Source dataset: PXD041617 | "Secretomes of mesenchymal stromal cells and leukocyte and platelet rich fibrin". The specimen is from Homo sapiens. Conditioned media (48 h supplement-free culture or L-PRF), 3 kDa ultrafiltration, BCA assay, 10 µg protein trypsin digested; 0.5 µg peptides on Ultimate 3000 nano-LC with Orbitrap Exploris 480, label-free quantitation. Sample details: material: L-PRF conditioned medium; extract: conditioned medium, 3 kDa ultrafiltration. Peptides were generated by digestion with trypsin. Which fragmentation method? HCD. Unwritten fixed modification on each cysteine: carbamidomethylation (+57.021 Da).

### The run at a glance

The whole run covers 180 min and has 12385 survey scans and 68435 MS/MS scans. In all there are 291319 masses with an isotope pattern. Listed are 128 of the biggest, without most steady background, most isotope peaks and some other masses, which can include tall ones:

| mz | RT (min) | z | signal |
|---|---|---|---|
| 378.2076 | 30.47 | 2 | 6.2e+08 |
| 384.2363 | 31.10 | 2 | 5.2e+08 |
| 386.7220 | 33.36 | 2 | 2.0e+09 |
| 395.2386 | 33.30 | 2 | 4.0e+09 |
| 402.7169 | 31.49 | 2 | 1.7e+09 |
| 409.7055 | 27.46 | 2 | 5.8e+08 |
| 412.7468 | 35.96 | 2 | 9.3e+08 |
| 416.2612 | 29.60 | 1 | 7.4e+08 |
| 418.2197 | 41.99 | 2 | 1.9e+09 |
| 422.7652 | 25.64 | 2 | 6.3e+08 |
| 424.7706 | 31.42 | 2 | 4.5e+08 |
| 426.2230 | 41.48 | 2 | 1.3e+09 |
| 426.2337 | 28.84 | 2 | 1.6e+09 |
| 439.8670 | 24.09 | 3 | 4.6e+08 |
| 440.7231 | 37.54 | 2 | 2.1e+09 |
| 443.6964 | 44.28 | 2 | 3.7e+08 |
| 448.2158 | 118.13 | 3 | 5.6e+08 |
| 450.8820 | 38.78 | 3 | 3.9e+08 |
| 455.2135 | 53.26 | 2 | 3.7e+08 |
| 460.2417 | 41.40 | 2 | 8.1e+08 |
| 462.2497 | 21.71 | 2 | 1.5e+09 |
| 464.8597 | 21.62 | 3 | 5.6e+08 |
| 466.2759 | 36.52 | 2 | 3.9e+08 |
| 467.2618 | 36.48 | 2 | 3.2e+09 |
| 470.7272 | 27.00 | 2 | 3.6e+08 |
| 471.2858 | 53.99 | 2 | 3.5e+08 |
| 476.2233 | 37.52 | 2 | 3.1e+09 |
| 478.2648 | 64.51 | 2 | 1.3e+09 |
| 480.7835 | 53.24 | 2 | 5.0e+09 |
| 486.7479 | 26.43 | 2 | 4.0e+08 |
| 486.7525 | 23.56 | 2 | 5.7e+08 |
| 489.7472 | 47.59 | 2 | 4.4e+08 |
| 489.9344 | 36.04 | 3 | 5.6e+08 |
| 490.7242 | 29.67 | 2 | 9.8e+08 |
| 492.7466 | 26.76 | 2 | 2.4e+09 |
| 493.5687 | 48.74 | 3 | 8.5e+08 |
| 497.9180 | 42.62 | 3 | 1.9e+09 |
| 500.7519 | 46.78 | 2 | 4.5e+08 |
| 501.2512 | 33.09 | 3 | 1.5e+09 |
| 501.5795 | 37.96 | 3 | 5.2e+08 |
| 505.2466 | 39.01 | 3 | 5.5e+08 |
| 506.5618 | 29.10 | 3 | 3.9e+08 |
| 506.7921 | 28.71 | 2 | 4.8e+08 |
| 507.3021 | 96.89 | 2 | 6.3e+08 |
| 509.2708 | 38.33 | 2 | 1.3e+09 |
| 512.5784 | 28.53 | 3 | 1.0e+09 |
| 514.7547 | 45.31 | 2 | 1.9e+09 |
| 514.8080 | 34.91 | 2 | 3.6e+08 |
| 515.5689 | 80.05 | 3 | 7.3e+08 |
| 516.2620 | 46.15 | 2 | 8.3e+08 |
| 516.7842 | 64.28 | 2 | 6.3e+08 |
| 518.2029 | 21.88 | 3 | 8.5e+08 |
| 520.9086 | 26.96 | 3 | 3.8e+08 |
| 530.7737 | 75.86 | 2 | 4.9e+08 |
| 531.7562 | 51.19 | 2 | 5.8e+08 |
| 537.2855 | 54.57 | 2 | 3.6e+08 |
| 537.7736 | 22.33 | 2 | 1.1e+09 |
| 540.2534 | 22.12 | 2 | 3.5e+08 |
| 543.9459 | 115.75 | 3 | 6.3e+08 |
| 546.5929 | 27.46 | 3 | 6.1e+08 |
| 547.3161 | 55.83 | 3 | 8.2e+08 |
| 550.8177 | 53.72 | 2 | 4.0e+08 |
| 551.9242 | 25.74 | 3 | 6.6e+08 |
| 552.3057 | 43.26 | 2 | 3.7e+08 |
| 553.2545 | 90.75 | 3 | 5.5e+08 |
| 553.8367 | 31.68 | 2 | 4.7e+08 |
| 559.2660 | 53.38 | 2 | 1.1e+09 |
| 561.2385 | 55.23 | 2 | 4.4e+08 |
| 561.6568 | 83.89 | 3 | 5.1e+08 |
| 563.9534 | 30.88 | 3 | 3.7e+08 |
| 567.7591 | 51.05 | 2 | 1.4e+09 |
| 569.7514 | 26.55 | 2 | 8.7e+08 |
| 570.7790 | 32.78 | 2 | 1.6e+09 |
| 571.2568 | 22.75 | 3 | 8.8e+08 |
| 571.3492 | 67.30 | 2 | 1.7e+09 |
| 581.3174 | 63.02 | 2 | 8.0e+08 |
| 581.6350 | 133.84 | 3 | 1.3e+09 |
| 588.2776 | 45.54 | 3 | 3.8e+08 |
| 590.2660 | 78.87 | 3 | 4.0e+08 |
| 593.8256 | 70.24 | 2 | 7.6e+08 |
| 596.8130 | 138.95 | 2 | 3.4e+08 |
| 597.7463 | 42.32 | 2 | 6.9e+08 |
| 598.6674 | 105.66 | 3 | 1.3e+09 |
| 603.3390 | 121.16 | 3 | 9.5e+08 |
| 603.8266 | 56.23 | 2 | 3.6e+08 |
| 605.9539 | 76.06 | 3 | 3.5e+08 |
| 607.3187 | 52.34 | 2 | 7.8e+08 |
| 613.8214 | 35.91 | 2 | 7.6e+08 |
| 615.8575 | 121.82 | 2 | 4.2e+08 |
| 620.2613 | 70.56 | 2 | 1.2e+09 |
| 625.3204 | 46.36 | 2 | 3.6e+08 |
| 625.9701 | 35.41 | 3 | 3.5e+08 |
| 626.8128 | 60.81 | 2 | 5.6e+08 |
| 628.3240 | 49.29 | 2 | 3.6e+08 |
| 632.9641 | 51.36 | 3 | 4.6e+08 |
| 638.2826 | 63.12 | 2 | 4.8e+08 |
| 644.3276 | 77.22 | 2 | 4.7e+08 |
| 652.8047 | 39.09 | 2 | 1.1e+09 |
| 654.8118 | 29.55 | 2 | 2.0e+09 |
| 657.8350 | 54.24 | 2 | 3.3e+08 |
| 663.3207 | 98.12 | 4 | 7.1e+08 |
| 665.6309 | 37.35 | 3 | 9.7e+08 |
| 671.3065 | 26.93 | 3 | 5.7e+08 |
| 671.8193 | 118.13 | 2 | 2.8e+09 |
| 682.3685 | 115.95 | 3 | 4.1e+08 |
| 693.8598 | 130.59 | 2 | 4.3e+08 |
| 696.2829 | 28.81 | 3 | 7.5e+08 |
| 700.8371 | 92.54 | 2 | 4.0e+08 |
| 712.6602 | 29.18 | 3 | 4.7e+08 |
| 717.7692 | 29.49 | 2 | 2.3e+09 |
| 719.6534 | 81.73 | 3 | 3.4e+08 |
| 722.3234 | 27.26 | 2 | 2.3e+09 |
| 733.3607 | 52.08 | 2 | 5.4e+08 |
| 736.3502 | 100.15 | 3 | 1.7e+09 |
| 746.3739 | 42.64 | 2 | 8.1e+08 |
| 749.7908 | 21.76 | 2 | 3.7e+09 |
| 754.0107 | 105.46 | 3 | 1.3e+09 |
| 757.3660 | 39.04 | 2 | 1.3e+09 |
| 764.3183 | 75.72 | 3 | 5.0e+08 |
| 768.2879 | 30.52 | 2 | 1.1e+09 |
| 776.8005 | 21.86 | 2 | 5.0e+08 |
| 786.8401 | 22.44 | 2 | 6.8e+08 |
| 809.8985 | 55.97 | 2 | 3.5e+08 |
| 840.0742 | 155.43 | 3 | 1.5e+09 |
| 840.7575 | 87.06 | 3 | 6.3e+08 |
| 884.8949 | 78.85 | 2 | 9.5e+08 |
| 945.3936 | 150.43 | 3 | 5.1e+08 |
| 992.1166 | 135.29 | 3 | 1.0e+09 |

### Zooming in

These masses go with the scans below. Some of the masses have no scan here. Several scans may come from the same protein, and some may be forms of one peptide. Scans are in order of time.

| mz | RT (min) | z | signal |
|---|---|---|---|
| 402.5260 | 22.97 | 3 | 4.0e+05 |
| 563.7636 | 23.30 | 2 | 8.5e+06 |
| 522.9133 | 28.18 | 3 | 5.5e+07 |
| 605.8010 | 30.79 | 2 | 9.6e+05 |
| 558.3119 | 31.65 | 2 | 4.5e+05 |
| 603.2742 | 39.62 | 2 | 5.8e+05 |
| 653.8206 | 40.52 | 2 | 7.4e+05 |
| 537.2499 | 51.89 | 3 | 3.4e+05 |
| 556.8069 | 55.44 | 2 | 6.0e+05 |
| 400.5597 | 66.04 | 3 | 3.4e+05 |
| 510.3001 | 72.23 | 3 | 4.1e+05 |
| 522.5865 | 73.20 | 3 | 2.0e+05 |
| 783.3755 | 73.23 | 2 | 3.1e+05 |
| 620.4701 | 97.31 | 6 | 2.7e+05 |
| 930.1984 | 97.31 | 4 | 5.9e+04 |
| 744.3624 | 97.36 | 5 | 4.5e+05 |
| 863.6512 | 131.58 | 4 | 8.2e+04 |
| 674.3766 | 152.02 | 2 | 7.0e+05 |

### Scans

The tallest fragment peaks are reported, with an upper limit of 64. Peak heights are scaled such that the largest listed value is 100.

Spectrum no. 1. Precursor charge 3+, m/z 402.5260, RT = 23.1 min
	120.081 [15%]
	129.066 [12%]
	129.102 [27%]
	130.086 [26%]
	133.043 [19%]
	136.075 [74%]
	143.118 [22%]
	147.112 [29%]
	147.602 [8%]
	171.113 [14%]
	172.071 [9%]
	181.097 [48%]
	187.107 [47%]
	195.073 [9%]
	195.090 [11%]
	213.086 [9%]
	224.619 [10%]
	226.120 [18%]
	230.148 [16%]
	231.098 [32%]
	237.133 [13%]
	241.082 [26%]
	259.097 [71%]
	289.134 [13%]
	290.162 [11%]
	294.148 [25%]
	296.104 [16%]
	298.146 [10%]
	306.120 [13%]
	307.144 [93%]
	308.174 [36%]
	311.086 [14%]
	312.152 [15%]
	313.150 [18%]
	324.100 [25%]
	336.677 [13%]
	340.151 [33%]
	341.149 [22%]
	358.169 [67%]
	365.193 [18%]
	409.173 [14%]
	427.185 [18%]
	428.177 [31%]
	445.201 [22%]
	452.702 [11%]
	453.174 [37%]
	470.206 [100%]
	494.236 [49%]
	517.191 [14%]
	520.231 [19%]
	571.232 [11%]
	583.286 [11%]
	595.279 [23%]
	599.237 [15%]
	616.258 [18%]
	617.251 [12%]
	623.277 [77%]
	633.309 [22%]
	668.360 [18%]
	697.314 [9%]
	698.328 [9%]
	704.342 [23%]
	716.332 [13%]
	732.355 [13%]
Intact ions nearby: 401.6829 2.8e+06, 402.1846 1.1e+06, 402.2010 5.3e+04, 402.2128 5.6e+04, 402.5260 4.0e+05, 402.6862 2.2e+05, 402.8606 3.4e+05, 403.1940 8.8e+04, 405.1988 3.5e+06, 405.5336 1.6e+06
Peak identities: 147.112 (y1), 307.144 (y2), 470.206 (y3), 583.286 (y4), 171.113 (b2), 308.174 (b3), 365.193 (b4), 494.236 (b5), 623.277 (b6), 129.102 (y1-H2O), 130.086 (y1-NH3), 289.134 (y2-H2O), 453.174 (y3-NH3), 290.162 (b3-H2O), 143.118 (a2), 595.279 (a6), 133.043 (immonium C(cam)), 136.075 (immonium Y)
Suggested sequence: AVHGEEIYCK
How sure: confident, 99%
Other candidates: n/a
Source protein: Cysteine and glycine-rich protein 1 (CSRP1, P21291)

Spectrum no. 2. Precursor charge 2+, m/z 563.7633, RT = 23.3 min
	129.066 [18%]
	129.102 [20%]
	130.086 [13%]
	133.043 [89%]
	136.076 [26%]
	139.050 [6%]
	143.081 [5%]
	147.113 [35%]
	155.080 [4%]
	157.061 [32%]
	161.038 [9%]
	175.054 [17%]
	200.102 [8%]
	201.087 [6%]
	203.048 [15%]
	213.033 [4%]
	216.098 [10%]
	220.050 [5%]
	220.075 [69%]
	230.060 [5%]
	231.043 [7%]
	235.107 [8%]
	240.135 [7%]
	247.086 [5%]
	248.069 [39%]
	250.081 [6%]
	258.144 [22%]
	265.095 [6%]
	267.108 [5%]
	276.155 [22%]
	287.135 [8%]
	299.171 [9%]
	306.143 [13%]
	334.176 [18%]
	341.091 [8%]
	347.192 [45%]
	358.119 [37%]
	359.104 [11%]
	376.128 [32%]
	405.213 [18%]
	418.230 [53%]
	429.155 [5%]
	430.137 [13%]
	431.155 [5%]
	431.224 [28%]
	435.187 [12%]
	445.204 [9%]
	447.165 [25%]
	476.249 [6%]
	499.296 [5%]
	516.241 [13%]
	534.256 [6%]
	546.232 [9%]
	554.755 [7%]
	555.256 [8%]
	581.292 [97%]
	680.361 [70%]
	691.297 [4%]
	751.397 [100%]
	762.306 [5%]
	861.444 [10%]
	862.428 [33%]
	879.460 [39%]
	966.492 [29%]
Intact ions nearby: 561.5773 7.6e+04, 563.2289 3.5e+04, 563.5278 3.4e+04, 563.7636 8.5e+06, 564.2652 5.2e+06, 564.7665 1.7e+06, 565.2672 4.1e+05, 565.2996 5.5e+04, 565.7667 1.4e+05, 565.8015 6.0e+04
Peak identities: 147.113 (y1), 276.155 (y2), 347.192 (y3), 418.230 (y4), 581.292 (y5), 680.361 (y6), 751.397 (y7), 879.460 (y8), 966.492 (y9), 248.069 (b2), 376.128 (b3), 447.165 (b4), 546.232 (b5), 129.102 (y1-H2O), 130.086 (y1-NH3), 258.144 (y2-H2O), 861.444 (y8-H2O), 862.428 (y8-NH3), 431.224 (y8-H2O 2+), 230.060 (b2-H2O), 358.119 (b3-H2O), 359.104 (b3-NH3), 429.155 (b4-H2O), 430.137 (b4-NH3), 133.043 (a1), 220.075 (a2), 554.755 (precursor-H2O 2+), 143.081 (int. AA), 200.102 (int. QA), 201.087 (int. AE), 216.098 (int. SQ), 235.107 (int. YA), 287.135 (int. SQA), 299.171 (int. QAV), 306.143 (int. YAA), 334.176 (int. AVY), 405.213 (int. AVYA), 435.187 (int. YAAE), 136.076 (immonium Y), 555.256 (precursor-H2O 2+ M+1)
Suggested sequence: CSQAVYAAEK
How sure: confident, 99%
Other candidates: n/a
Source protein: Cysteine and glycine-rich protein 1 (CSRP1, P21291)

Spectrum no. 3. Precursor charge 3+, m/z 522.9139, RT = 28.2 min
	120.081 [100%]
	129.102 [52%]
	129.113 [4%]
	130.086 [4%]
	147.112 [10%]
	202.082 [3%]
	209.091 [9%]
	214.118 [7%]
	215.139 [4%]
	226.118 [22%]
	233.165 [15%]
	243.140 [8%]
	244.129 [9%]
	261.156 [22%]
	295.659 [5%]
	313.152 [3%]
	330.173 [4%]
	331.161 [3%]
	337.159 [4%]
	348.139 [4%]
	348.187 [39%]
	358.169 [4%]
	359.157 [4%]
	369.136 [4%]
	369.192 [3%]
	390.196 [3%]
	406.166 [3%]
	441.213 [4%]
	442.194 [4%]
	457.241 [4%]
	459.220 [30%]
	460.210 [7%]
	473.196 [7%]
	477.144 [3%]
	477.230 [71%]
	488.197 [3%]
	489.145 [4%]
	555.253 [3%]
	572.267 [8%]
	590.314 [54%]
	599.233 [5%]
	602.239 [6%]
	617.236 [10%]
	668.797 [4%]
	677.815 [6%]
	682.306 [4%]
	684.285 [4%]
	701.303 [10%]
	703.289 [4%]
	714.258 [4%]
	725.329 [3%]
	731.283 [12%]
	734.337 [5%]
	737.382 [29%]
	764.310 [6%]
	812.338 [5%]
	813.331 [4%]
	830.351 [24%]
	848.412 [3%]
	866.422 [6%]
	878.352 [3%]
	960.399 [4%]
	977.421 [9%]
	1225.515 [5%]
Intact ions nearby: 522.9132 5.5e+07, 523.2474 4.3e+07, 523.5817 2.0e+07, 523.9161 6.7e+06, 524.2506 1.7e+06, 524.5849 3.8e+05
Peak identities: 147.112 (y1), 261.156 (y2), 348.187 (y3), 477.230 (y4), 590.314 (y5), 295.659 (y5 2+), 737.382 (y6), 369.192 (y6 2+), 866.422 (y7), 1225.515 (y10), 734.337 (y12 2+), 214.118 (b2), 457.241 (b4), 572.267 (b5), 701.303 (b6), 830.351 (b7), 977.421 (b8), 129.102 (y1-H2O), 130.086 (y1-NH3), 244.129 (y2-NH3), 330.173 (y3-H2O), 331.161 (y3-NH3), 459.220 (y4-H2O), 848.412 (y7-H2O), 668.797 (y11-NH3 2+), 725.329 (y12-H2O 2+), 684.285 (b6-NH3), 812.338 (b7-H2O), 813.331 (b7-NH3), 960.399 (b8-NH3), 202.082 (int. SN), 358.169 (int. NKD), 359.157 (int. KDD), 473.196 (int. NKDD), 488.197 (int. KDDE), 489.145 (int. DDEE), 120.081 (immonium F)
Suggested sequence: VNKDDEEFIESNK
How sure: confident, 99%
Other candidates: n/a
Source protein: Ceruloplasmin (CP, P00450)

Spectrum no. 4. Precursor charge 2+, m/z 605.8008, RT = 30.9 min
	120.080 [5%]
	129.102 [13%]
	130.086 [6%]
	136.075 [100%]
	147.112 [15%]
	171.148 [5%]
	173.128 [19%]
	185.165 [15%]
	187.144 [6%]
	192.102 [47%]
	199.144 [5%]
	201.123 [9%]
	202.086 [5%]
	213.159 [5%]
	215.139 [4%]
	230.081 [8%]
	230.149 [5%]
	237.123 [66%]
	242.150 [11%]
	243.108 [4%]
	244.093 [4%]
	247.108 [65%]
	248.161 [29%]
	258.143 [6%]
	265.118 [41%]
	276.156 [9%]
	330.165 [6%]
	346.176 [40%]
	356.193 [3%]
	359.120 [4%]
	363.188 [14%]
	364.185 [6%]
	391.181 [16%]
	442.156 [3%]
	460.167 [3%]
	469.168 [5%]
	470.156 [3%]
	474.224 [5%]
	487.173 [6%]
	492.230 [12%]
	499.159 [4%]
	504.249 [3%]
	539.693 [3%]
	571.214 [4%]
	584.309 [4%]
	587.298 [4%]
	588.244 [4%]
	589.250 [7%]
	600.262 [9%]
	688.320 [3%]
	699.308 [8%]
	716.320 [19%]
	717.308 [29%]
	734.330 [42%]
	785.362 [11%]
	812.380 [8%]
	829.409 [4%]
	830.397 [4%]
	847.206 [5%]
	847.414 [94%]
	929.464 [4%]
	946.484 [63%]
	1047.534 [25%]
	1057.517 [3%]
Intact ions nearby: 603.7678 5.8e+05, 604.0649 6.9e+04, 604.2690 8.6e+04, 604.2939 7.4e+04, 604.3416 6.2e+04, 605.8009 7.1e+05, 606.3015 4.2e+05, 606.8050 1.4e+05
Peak identities: 147.112 (y1), 248.161 (y2), 363.188 (y3), 492.230 (y4), 734.330 (y6), 847.414 (y7), 946.484 (y8), 1047.534 (y9), 265.118 (b2), 364.185 (b3), 129.102 (y1-H2O), 130.086 (y1-NH3), 230.149 (y2-H2O), 474.224 (y4-H2O), 589.250 (y5-NH3), 716.320 (y6-H2O), 717.308 (y6-NH3), 829.409 (y7-H2O), 929.464 (y8-NH3), 247.108 (b2-H2O), 346.176 (b3-H2O), 830.397 (b7-H2O), 237.123 (a2), 173.128 (int. TV-CO), 185.165 (int. VL-CO), 201.123 (int. TV), 213.159 (int. VL), 242.150 (int. LQ), 243.108 (int. QN), 244.093 (int. NE), 356.193 (int. LQN), 359.120 (int. NED), 460.167 (int. NEDT), 136.075 (immonium Y)
Suggested sequence: YTVLQNEDTK
How sure: confident, 99%
Other candidates: n/a
Source protein: Ceruloplasmin (CP, P00450)

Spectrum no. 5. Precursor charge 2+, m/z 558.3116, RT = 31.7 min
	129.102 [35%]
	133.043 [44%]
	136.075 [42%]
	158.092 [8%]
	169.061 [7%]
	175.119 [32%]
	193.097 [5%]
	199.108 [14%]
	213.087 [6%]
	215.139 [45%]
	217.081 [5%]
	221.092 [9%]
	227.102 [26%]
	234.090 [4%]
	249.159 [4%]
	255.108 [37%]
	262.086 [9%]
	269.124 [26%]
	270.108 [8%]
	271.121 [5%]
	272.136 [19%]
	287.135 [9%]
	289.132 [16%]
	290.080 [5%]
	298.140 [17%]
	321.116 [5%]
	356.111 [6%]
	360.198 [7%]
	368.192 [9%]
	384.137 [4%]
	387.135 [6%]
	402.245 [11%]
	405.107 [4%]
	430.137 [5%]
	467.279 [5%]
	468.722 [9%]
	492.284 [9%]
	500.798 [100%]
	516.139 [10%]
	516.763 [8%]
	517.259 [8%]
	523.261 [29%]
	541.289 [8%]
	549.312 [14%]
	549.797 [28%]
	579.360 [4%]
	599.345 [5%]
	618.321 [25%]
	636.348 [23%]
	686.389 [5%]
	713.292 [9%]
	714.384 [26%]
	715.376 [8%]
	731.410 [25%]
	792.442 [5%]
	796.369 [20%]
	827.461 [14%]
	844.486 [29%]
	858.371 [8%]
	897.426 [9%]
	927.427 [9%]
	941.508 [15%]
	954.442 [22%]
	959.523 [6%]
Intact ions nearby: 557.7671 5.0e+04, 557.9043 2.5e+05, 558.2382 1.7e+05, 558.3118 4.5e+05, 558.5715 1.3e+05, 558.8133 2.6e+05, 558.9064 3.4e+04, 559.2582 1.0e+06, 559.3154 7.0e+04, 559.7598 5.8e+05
Peak identities: 175.119 (y1), 402.245 (y3), 618.321 (y5), 731.410 (y6), 844.486 (y7), 500.798 (y8 2+), 272.136 (b2), 714.384 (b6), 827.461 (b7), 941.508 (b8), 158.092 (y1-NH3), 492.284 (y8-NH3 2+), 255.108 (b2-NH3), 368.192 (b3-NH3), 549.312 (precursor-H2O 2+), 549.797 (precursor-NH3 2+), 217.081 (int. SE)
Suggested sequence: DRIISEINR
How sure: confident, 99%
Other candidates: n/a
Source protein: EMILIN-1 (EMILIN1, Q9Y6C2)
Further peaks fit a co-eluting peptide: YGTCIYQGR (2+), giving 221.092 (b2), 360.198 (y3), 523.261 (y4), 636.348 (y5), 897.426 (y7), 954.442 (y8)

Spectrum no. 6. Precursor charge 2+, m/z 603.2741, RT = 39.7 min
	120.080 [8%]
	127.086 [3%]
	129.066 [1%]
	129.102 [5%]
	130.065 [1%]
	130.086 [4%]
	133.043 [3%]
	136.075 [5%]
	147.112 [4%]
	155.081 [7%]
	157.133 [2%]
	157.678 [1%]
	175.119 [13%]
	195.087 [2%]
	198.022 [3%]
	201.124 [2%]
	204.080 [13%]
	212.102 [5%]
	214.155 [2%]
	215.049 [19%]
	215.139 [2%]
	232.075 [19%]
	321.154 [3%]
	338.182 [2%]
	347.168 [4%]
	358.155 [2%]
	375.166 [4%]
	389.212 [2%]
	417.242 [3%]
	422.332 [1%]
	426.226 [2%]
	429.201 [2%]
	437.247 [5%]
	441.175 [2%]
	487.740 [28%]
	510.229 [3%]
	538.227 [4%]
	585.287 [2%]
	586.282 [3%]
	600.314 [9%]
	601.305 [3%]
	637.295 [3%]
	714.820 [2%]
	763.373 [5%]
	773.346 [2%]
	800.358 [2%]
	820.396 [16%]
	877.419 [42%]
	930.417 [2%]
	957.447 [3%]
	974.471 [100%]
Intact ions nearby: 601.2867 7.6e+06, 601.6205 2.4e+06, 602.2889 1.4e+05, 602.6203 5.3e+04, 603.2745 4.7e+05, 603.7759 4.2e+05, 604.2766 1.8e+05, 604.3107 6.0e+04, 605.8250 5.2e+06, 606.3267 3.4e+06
Peak identities: 175.119 (y1), 338.182 (y2), 437.247 (y3), 600.314 (y4), 763.373 (y5), 820.396 (y6), 877.419 (y7), 974.471 (y8), 487.740 (y8 2+), 232.075 (b2), 321.154 (y2-NH3), 957.447 (y8-NH3), 204.080 (a2), 127.086 (int. PG-CO), 155.081 (int. PG), 212.102 (int. PGG), 375.166 (int. PGGY), 441.175 (int. GGYY), 538.227 (int. PGGYY), 637.295 (int. PGGYYV), 133.043 (immonium C(cam)), 136.075 (immonium Y)
Suggested sequence: ACPGGYYVYR
How sure: confident, 99%
Other candidates: n/a
Source protein: Oncoprotein-induced transcript 3 protein (OIT3, Q8WWZ8)

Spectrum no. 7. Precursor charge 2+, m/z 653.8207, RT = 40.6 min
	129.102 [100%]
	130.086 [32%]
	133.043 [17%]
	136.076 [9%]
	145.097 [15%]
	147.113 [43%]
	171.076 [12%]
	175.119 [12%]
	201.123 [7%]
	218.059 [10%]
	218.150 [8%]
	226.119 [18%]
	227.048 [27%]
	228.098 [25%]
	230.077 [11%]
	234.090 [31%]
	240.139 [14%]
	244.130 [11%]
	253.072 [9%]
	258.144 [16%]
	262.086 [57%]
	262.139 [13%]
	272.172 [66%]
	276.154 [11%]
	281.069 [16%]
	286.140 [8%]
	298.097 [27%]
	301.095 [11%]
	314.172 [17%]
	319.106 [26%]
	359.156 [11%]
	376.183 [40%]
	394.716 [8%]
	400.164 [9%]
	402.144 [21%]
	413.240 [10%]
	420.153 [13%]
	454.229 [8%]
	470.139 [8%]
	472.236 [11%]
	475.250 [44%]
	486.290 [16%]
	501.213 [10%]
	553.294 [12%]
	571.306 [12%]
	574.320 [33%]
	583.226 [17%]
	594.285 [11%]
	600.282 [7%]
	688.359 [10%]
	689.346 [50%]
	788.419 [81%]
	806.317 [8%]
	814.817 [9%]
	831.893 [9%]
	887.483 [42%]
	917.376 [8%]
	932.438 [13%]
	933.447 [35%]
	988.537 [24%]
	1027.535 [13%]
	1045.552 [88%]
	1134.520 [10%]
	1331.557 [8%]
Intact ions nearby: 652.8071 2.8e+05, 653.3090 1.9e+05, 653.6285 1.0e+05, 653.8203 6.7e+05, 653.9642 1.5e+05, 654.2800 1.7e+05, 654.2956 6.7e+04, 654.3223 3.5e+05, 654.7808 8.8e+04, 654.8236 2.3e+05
Peak identities: 147.113 (y1), 262.139 (y2), 376.183 (y3), 475.250 (y4), 574.320 (y5), 689.346 (y6), 788.419 (y7), 394.716 (y7 2+), 887.483 (y8), 988.537 (y9), 1045.552 (y10), 262.086 (b2), 319.106 (b3), 420.153 (b4), 129.102 (y1-H2O), 130.086 (y1-NH3), 244.130 (y2-H2O), 359.156 (y3-NH3), 1027.535 (y10-H2O), 594.285 (y11-H2O 2+), 301.095 (b3-H2O), 402.144 (b4-H2O), 501.213 (b5-H2O), 600.282 (b6-H2O), 234.090 (a2), 201.123 (int. TV), 218.059 (int. CG), 230.077 (int. ND), 258.144 (int. GTV), 314.172 (int. VVD), 413.240 (int. VVDV), 133.043 (immonium C(cam))
Suggested sequence: TCGTVVDVVNDK
How sure: confident, 99%
Other candidates: n/a
Source protein: Oncoprotein-induced transcript 3 protein (OIT3, Q8WWZ8)

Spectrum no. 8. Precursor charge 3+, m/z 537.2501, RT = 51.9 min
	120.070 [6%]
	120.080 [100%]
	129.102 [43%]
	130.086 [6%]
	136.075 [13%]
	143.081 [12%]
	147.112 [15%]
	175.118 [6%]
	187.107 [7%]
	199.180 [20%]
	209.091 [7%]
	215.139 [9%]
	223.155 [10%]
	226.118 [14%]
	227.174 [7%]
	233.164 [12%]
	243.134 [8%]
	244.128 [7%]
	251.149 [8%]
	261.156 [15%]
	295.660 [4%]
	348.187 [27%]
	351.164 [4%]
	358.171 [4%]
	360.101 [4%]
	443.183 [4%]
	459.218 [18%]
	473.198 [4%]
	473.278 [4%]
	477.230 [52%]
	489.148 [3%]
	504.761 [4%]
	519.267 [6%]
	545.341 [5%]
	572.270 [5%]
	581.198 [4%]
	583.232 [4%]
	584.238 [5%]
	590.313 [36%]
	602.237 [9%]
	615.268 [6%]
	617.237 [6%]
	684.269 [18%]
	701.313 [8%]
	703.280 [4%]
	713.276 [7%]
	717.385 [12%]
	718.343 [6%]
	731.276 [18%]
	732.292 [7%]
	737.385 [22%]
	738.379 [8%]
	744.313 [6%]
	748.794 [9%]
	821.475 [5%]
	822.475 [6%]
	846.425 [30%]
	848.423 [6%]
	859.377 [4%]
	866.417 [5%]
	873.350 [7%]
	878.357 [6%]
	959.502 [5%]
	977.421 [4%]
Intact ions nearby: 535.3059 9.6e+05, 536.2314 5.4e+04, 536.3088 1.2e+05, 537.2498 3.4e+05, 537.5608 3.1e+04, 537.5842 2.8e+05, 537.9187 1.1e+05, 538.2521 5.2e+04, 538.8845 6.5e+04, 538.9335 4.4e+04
Relative to scan 3, this peptide measures about 43.01 Da heavier. Shared peaks include scan 3's y1, y2, y3, y4, y5, y5 2+, y6 and y7. Moved by the same mass: that scan's b5 to 615.268, b6 to 744.313, b7 to 873.350.
Peak identities: 147.112 (y1), 261.156 (y2), 348.187 (y3), 477.230 (y4), 590.313 (y5), 295.660 (y5 2+), 737.385 (y6), 866.417 (y7), 143.081 (b1), 615.268 (b5), 744.313 (b6), 873.350 (b7), 129.102 (y1-H2O), 130.086 (y1-NH3), 244.128 (y2-NH3), 459.218 (y4-H2O), 848.423 (y7-H2O), 215.139 (int. IE-CO), 243.134 (int. IE), 358.171 (int. NKD), 360.101 (int. DDE), 473.198 (int. NKDD), 489.148 (int. DDEE), 120.080 (immonium F)
Suggested sequence: [Carbamyl]-VNKDDEEFIESNK
How sure: probable, 85%
Other candidates: none of these [unlikely, 15%]
Source protein: Ceruloplasmin (CP, P00450)

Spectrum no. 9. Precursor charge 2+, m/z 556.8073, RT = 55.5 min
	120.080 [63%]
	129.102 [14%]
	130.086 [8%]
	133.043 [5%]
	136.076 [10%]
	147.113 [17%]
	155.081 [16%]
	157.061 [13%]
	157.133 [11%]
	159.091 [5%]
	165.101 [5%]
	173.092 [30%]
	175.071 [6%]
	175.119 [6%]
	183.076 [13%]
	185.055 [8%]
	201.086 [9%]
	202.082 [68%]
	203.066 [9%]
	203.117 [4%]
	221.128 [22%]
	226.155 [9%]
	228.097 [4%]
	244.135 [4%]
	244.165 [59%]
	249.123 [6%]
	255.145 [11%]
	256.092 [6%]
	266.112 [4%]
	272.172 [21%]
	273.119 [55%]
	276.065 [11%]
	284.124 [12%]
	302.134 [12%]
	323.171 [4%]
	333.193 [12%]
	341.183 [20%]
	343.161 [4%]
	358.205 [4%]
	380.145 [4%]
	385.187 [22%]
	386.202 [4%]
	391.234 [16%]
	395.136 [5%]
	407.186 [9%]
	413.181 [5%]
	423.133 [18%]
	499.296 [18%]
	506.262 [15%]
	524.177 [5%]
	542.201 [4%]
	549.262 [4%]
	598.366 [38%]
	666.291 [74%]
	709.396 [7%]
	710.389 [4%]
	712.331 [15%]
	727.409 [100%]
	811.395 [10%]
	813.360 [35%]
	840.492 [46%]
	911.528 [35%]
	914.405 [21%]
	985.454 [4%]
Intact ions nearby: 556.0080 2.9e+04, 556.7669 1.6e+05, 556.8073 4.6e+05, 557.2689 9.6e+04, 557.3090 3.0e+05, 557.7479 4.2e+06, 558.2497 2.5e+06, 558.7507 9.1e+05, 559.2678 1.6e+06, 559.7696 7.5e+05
Peak identities: 175.119 (y1), 272.172 (y2), 499.296 (y4), 598.366 (y5), 727.409 (y6), 840.492 (y7), 911.528 (y8), 202.082 (b2), 273.119 (b3), 386.202 (b4), 255.145 (y2-NH3), 709.396 (y6-H2O), 710.389 (y6-NH3), 185.055 (b2-NH3), 256.092 (b3-NH3), 358.205 (a4), 343.161 (int. EVN)
Suggested sequence: SNAIEVNIPR
How sure: confident, 99%
Other candidates: n/a
Source protein: Oncoprotein-induced transcript 3 protein (OIT3, Q8WWZ8)
Further peaks fit a co-eluting peptide: SDVVYTDWK (2+), giving 147.113 (y1), 203.066 (b2), 302.134 (b3), 333.193 (y2), 549.262 (y4), 712.331 (y5), 811.395 (y6)

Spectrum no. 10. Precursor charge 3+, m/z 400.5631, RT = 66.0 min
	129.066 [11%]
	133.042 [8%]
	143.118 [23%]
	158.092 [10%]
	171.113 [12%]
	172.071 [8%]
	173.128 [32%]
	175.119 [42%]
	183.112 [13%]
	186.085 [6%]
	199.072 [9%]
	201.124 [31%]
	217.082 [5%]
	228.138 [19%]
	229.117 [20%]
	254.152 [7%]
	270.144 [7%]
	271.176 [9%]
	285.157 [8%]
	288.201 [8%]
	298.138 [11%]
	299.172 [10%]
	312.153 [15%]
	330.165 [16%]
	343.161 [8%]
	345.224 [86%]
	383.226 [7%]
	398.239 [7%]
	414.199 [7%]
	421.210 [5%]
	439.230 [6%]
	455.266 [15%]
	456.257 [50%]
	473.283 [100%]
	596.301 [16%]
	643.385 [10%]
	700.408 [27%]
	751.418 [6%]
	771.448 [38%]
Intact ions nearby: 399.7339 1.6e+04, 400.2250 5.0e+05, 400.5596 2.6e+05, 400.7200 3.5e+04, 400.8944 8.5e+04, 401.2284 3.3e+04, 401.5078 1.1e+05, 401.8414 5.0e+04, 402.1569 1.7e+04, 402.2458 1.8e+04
Peak identities: 175.119 (y1), 288.201 (y2), 345.224 (y3), 473.283 (y4), 643.385 (y6), 700.408 (y7), 771.448 (y8), 229.117 (b2), 330.165 (b3), 158.092 (y1-NH3), 271.176 (y2-NH3), 456.257 (y4-NH3), 312.153 (b3-H2O), 596.301 (b7-H2O), 201.124 (a2), 129.066 (int. AG), 143.118 (int. VA-CO), 171.113 (int. VA), 186.085 (int. QG), 199.072 (int. DT-H2O), 217.082 (int. DT), 285.157 (int. VAGG), 299.172 (int. GLQ)
Suggested sequence: LDTVAGGLQGLR
How sure: confident, 99%
Other candidates: n/a
Source protein: EMILIN-1 (EMILIN1, Q9Y6C2)

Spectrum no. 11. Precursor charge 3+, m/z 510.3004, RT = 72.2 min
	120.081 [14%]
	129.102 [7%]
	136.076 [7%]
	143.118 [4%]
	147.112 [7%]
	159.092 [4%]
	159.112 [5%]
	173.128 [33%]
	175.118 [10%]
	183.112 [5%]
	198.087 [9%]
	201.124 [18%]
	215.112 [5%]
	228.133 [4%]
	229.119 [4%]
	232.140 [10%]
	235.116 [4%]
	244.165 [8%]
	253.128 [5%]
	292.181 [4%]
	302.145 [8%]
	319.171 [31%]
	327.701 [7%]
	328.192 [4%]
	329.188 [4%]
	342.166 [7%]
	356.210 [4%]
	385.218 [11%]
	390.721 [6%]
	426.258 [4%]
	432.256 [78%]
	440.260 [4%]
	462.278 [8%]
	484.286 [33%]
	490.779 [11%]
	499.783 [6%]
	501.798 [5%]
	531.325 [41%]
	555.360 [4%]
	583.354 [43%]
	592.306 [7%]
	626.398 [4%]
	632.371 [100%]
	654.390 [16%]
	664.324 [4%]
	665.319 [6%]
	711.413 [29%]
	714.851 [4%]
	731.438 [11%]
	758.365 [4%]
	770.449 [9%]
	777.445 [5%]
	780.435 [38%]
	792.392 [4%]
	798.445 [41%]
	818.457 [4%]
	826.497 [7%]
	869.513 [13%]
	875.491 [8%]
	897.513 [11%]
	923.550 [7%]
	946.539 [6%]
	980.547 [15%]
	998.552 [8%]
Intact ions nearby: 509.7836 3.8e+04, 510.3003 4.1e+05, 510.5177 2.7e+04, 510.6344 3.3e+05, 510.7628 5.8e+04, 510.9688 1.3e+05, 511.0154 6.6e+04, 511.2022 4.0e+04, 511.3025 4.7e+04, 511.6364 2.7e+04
Peak identities: 175.118 (y1), 232.140 (y2), 319.171 (y3), 432.256 (y4), 531.325 (y5), 632.371 (y6), 731.438 (y7), 875.491 (y9), 385.218 (b3), 484.286 (b4), 583.354 (b5), 292.181 (b5 2+), 654.390 (b6), 327.701 (b6 2+), 711.413 (b7), 356.210 (b7 2+), 798.445 (b8), 897.513 (b9), 998.552 (b10), 499.783 (b10 2+), 215.112 (y2-NH3), 302.145 (y3-NH3), 780.435 (b8-H2O), 390.721 (b8-H2O 2+), 980.547 (b10-H2O), 490.779 (b10-H2O 2+), 555.360 (a5), 626.398 (a6), 770.449 (a8), 869.513 (a9), 173.128 (int. VT-CO), 183.112 (int. VT-H2O), 201.124 (int. VT), 228.133 (int. VAG), 229.119 (int. LD)
Suggested sequence: RLDVVAGSVTVLSGR
How sure: confident, 99%
Other candidates: n/a
Source protein: EMILIN-1 (EMILIN1, Q9Y6C2)

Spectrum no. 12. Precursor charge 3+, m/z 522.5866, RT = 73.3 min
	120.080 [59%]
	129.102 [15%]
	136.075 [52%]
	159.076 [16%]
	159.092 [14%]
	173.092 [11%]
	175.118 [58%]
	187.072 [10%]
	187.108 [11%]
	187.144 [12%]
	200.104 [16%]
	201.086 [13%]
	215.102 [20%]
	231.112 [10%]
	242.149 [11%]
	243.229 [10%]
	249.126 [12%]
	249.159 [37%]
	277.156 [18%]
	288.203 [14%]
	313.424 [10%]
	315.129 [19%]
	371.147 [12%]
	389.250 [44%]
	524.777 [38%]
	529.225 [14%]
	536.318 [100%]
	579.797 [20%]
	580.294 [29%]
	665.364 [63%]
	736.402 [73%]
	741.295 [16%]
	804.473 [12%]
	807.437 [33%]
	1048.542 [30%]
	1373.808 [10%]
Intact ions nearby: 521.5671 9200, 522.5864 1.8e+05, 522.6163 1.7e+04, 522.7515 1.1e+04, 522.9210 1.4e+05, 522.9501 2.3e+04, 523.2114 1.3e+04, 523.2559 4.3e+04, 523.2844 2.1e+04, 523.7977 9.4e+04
Peak identities: 175.118 (y1), 288.203 (y2), 389.250 (y3), 536.318 (y4), 665.364 (y5), 736.402 (y6), 807.437 (y7), 215.102 (b2), 529.225 (b5), 187.108 (a2), 159.076 (int. DA-CO), 173.092 (int. TA), 187.072 (int. DA), 200.104 (int. AQ), 201.086 (int. AE), 231.112 (int. FT-H2O), 249.126 (int. FT), 315.129 (int. DAQ), 120.080 (immonium F)
Suggested sequence: VDAQDETAAEFTLR
How sure: confident, 99%
Other candidates: n/a
Source protein: EMILIN-1 (EMILIN1, Q9Y6C2)

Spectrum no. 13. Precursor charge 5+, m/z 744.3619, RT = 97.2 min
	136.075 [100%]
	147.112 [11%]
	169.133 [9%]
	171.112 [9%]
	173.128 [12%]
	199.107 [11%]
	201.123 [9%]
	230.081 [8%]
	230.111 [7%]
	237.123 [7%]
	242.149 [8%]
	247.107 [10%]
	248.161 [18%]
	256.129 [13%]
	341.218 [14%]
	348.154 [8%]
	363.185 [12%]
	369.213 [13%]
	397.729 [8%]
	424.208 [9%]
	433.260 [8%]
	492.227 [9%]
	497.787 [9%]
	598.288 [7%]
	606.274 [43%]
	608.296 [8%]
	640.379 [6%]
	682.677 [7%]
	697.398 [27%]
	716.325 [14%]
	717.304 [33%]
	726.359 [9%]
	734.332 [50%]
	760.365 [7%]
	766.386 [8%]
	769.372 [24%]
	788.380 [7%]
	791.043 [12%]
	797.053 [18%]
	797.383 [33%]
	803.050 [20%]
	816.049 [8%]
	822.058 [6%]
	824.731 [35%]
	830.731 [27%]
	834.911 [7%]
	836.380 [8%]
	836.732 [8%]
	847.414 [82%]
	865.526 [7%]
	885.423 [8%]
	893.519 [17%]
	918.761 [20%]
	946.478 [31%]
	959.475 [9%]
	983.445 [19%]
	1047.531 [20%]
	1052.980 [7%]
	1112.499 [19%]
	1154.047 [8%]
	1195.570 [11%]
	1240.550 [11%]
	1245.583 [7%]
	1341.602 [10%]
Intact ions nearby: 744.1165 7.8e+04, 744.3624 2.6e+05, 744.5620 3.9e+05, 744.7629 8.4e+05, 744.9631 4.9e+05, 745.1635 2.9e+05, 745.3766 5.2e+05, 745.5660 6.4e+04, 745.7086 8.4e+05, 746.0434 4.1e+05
Relative to scan 4, the neutral mass is about 2507.19 Da heavier. Shared peaks include scan 4's y1, y2, y3, y4, y6, y7, y8 and y9.
Peak identities: 147.112 (y1), 248.161 (y2), 363.185 (y3), 492.227 (y4), 606.274 (y5), 734.332 (y6), 847.414 (y7), 424.208 (y7 2+), 946.478 (y8), 1047.531 (y9), 199.107 (b2), 256.129 (b3), 369.213 (b4), 959.475 (b16 2+), 682.677 (b18 3+), 726.359 (b19 3+), 769.372 (b20 3+), 803.050 (b21 3+), 836.732 (b22 3+), 716.325 (y6-H2O), 717.304 (y6-NH3), 1245.583 (b22-H2O 2+), 171.112 (a2), 341.218 (a4), 173.128 (int. VT-CO), 201.123 (int. VT), 242.149 (int. LQ), 136.075 (immonium Y)
Suggested sequence: TPGIWLLHCHVTDHIHAGMETTYTVLQNEDTK
How sure: confident, 99%
Other candidates: n/a
Source protein: Ceruloplasmin (CP, P00450)

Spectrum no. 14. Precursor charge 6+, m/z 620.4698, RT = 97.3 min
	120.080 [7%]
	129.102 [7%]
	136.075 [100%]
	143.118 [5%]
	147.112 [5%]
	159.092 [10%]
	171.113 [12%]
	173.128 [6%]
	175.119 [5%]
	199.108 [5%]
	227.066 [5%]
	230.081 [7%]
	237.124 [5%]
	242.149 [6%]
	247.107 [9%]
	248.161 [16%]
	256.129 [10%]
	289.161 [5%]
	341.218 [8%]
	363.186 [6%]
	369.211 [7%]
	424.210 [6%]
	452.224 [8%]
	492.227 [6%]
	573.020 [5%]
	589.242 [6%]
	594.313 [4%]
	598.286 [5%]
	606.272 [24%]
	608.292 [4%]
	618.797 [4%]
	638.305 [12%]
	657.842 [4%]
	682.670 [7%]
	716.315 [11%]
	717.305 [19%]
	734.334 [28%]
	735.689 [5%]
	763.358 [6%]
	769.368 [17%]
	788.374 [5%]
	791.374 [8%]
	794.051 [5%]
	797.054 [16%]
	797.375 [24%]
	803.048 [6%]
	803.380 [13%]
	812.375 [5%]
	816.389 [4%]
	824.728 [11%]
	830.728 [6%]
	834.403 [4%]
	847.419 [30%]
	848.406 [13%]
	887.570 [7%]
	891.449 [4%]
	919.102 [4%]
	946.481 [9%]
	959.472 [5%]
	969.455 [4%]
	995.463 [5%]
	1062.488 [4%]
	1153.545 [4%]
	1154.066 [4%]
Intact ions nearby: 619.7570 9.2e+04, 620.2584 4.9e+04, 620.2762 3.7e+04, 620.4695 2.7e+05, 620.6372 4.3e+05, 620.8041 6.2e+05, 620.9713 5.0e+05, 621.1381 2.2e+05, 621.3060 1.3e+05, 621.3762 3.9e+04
The same neutral mass as scan 13, in a different charge state and at about the same time. The peaks in common include that scan's y2, y3, y4, y5, y6, y7, y7 2+ and y8.
Peak identities: 147.112 (y1), 248.161 (y2), 363.186 (y3), 492.227 (y4), 606.272 (y5), 734.334 (y6), 847.419 (y7), 424.210 (y7 2+), 946.481 (y8), 969.455 (y17 2+), 199.108 (b2), 256.129 (b3), 369.211 (b4), 657.842 (b11 2+), 834.403 (b14 2+), 594.313 (b15 3+), 959.472 (b16 2+), 682.670 (b18 3+), 1153.545 (b20 2+), 769.368 (b20 3+), 803.048 (b21 3+), 129.102 (y1-H2O), 589.242 (y5-NH3), 716.315 (y6-H2O), 717.305 (y6-NH3), 171.113 (a2), 341.218 (a4), 242.149 (int. LQ), 136.075 (immonium Y), 159.092 (immonium W), 803.380 (b21 3+ M+1)
Suggested sequence: TPGIWLLHCHVTDHIHAGMETTYTVLQNEDTK
How sure: confident, 99%
Other candidates: n/a
Source protein: Ceruloplasmin (CP, P00450)

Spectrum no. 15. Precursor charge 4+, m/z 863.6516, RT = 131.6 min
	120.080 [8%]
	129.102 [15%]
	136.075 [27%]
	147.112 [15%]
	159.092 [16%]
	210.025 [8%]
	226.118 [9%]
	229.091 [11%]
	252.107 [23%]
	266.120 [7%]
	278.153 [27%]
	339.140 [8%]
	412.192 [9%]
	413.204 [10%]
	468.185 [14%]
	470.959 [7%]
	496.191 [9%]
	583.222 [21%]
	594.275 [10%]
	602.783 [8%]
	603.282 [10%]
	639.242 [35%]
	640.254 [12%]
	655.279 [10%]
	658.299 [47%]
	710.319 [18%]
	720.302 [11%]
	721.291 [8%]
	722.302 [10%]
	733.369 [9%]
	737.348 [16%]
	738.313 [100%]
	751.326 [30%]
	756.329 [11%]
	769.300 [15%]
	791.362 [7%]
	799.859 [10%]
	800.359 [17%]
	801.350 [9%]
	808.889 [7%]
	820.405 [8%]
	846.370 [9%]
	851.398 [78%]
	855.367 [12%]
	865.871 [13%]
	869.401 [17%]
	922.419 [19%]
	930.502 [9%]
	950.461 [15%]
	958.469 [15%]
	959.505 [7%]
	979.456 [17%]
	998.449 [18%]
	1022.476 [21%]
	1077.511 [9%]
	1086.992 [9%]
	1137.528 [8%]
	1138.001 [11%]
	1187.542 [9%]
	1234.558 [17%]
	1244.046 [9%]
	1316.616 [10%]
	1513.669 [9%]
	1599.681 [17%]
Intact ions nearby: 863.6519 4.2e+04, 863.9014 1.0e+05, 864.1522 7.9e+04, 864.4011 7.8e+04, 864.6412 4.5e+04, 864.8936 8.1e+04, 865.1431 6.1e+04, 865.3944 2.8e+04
Peak identities: 147.112 (y1), 278.153 (y2), 655.279 (y5), 756.329 (y6), 869.401 (y7), 998.449 (y8), 1234.558 (y10), 412.192 (y10 3+), 1599.681 (y13), 800.359 (y13 2+), 865.871 (y14 2+), 922.419 (y15 2+), 1022.476 (y17 2+), 1086.992 (y18 2+), 1137.528 (y19 2+), 252.107 (b2), 339.140 (b3), 468.185 (b4), 639.242 (b7), 738.313 (b8), 851.398 (b9), 950.461 (b10), 129.102 (y1-H2O), 791.362 (y13-H2O 2+), 720.302 (b8-H2O), 721.291 (b8-NH3), 710.319 (a8), 229.091 (int. NN), 120.080 (immonium F), 136.075 (immonium Y)
Suggested sequence: NHSEGGGVIVNNTESILMSYDHVELTFN[Deamidated]DMK
How sure: probable, 95%
Other candidates: n/a
Source protein: WW domain-binding protein 2 (WBP2, Q969T9)

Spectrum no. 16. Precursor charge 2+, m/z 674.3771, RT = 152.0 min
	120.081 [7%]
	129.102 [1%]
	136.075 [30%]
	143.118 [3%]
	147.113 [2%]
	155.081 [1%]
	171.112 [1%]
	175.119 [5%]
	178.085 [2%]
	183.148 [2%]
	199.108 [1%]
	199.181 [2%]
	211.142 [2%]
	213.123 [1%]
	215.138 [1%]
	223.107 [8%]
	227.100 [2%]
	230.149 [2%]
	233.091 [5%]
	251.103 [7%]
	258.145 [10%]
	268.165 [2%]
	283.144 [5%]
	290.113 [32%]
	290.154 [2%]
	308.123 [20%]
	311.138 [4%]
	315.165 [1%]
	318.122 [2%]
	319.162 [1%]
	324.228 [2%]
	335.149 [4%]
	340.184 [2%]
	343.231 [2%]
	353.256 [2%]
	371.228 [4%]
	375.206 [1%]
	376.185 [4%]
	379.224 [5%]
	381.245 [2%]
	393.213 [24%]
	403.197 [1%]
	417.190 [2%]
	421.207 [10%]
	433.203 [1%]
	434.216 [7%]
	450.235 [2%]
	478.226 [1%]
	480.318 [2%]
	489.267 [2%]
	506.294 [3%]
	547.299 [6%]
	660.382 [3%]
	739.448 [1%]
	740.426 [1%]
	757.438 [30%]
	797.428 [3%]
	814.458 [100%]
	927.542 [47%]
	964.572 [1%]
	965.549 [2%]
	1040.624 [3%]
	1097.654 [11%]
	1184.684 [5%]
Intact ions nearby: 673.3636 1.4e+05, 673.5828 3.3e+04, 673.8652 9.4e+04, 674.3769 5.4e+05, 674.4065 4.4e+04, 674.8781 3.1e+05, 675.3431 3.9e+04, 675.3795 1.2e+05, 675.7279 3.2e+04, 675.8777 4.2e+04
Peak identities: 175.119 (y1), 335.149 (y2), 434.216 (y3), 547.299 (y4), 660.382 (y5), 757.438 (y6), 379.224 (y6 2+), 814.458 (y7), 927.542 (y8), 1040.624 (y9), 1097.654 (y10), 1184.684 (y11), 251.103 (b2), 308.123 (b3), 421.207 (b4), 318.122 (y2-NH3), 417.190 (y3-NH3), 797.428 (y7-NH3), 233.091 (b2-H2O), 290.113 (b3-H2O), 403.197 (b4-H2O), 223.107 (a2), 393.213 (a4), 143.118 (int. GL-CO), 155.081 (int. GP), 171.112 (int. GL), 183.148 (int. PL-CO), 211.142 (int. PL), 258.145 (int. SGL), 268.165 (int. IGP), 324.228 (int. PLI), 371.228 (int. SGLI), 136.075 (immonium Y)
Suggested sequence: YSGLIGPLIVCR
How sure: confident, 99%
Other candidates: n/a
Source protein: Ceruloplasmin (CP, P00450)

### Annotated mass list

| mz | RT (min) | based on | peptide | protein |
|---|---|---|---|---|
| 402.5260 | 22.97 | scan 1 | AVHGEEIYCK | CSRP1 |
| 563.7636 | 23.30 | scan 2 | CSQAVYAAEK | CSRP1 |
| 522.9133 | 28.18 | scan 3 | VNKDDEEFIESNK | CP |
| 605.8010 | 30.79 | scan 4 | YTVLQNEDTK | CP |
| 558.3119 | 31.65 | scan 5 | DRIISEINR | EMILIN1 |
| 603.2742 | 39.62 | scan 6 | ACPGGYYVYR | OIT3 |
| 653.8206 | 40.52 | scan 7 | TCGTVVDVVNDK | OIT3 |
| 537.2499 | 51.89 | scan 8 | [Carbamyl]-VNKDDEEFIESNK | CP |
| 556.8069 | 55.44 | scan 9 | SNAIEVNIPR | OIT3 |
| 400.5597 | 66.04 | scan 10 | LDTVAGGLQGLR | EMILIN1 |
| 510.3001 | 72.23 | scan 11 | RLDVVAGSVTVLSGR | EMILIN1 |
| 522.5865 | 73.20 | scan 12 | VDAQDETAAEFTLR | EMILIN1 |
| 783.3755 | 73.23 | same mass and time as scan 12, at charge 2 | VDAQDETAAEFTLR | EMILIN1 |
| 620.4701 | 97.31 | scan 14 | TPGIWLLHCHVTDHIHAGMETTYTVLQNEDTK | CP |
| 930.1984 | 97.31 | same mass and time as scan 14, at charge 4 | TPGIWLLHCHVTDHIHAGMETTYTVLQNEDTK | CP |
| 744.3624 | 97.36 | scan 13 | TPGIWLLHCHVTDHIHAGMETTYTVLQNEDTK | CP |
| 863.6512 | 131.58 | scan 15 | NHSEGGGVIVNNTESILMSYDHVELTFN[Deamidated]DMK | WBP2 |
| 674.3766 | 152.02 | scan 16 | YSGLIGPLIVCR | CP |

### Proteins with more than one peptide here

- Scans 1 and 2: 2 peptides of Cysteine and glycine-rich protein 1 (CSRP1, P21291). These scans cover residues 50-59 and 122-131 of its 193 residues.
- Scans 3, 4, 8, 13, 14 and 16: 4 peptides of Ceruloplasmin (CP, P00450). These scans cover residues 890-901, 945-957 and 1032-1063 of its 1065 residues.
- Scans 5, 10, 11 and 12: 4 peptides of EMILIN-1 (EMILIN1, Q9Y6C2). These scans cover residues 368-382, 546-559, 683-691 and 737-748 of its 1016 residues.
- Scans 6, 7 and 9: 3 peptides of Oncoprotein-induced transcript 3 protein (OIT3, Q8WWZ8). These scans cover residues 123-132, 270-279 and 311-322 of its 545 residues.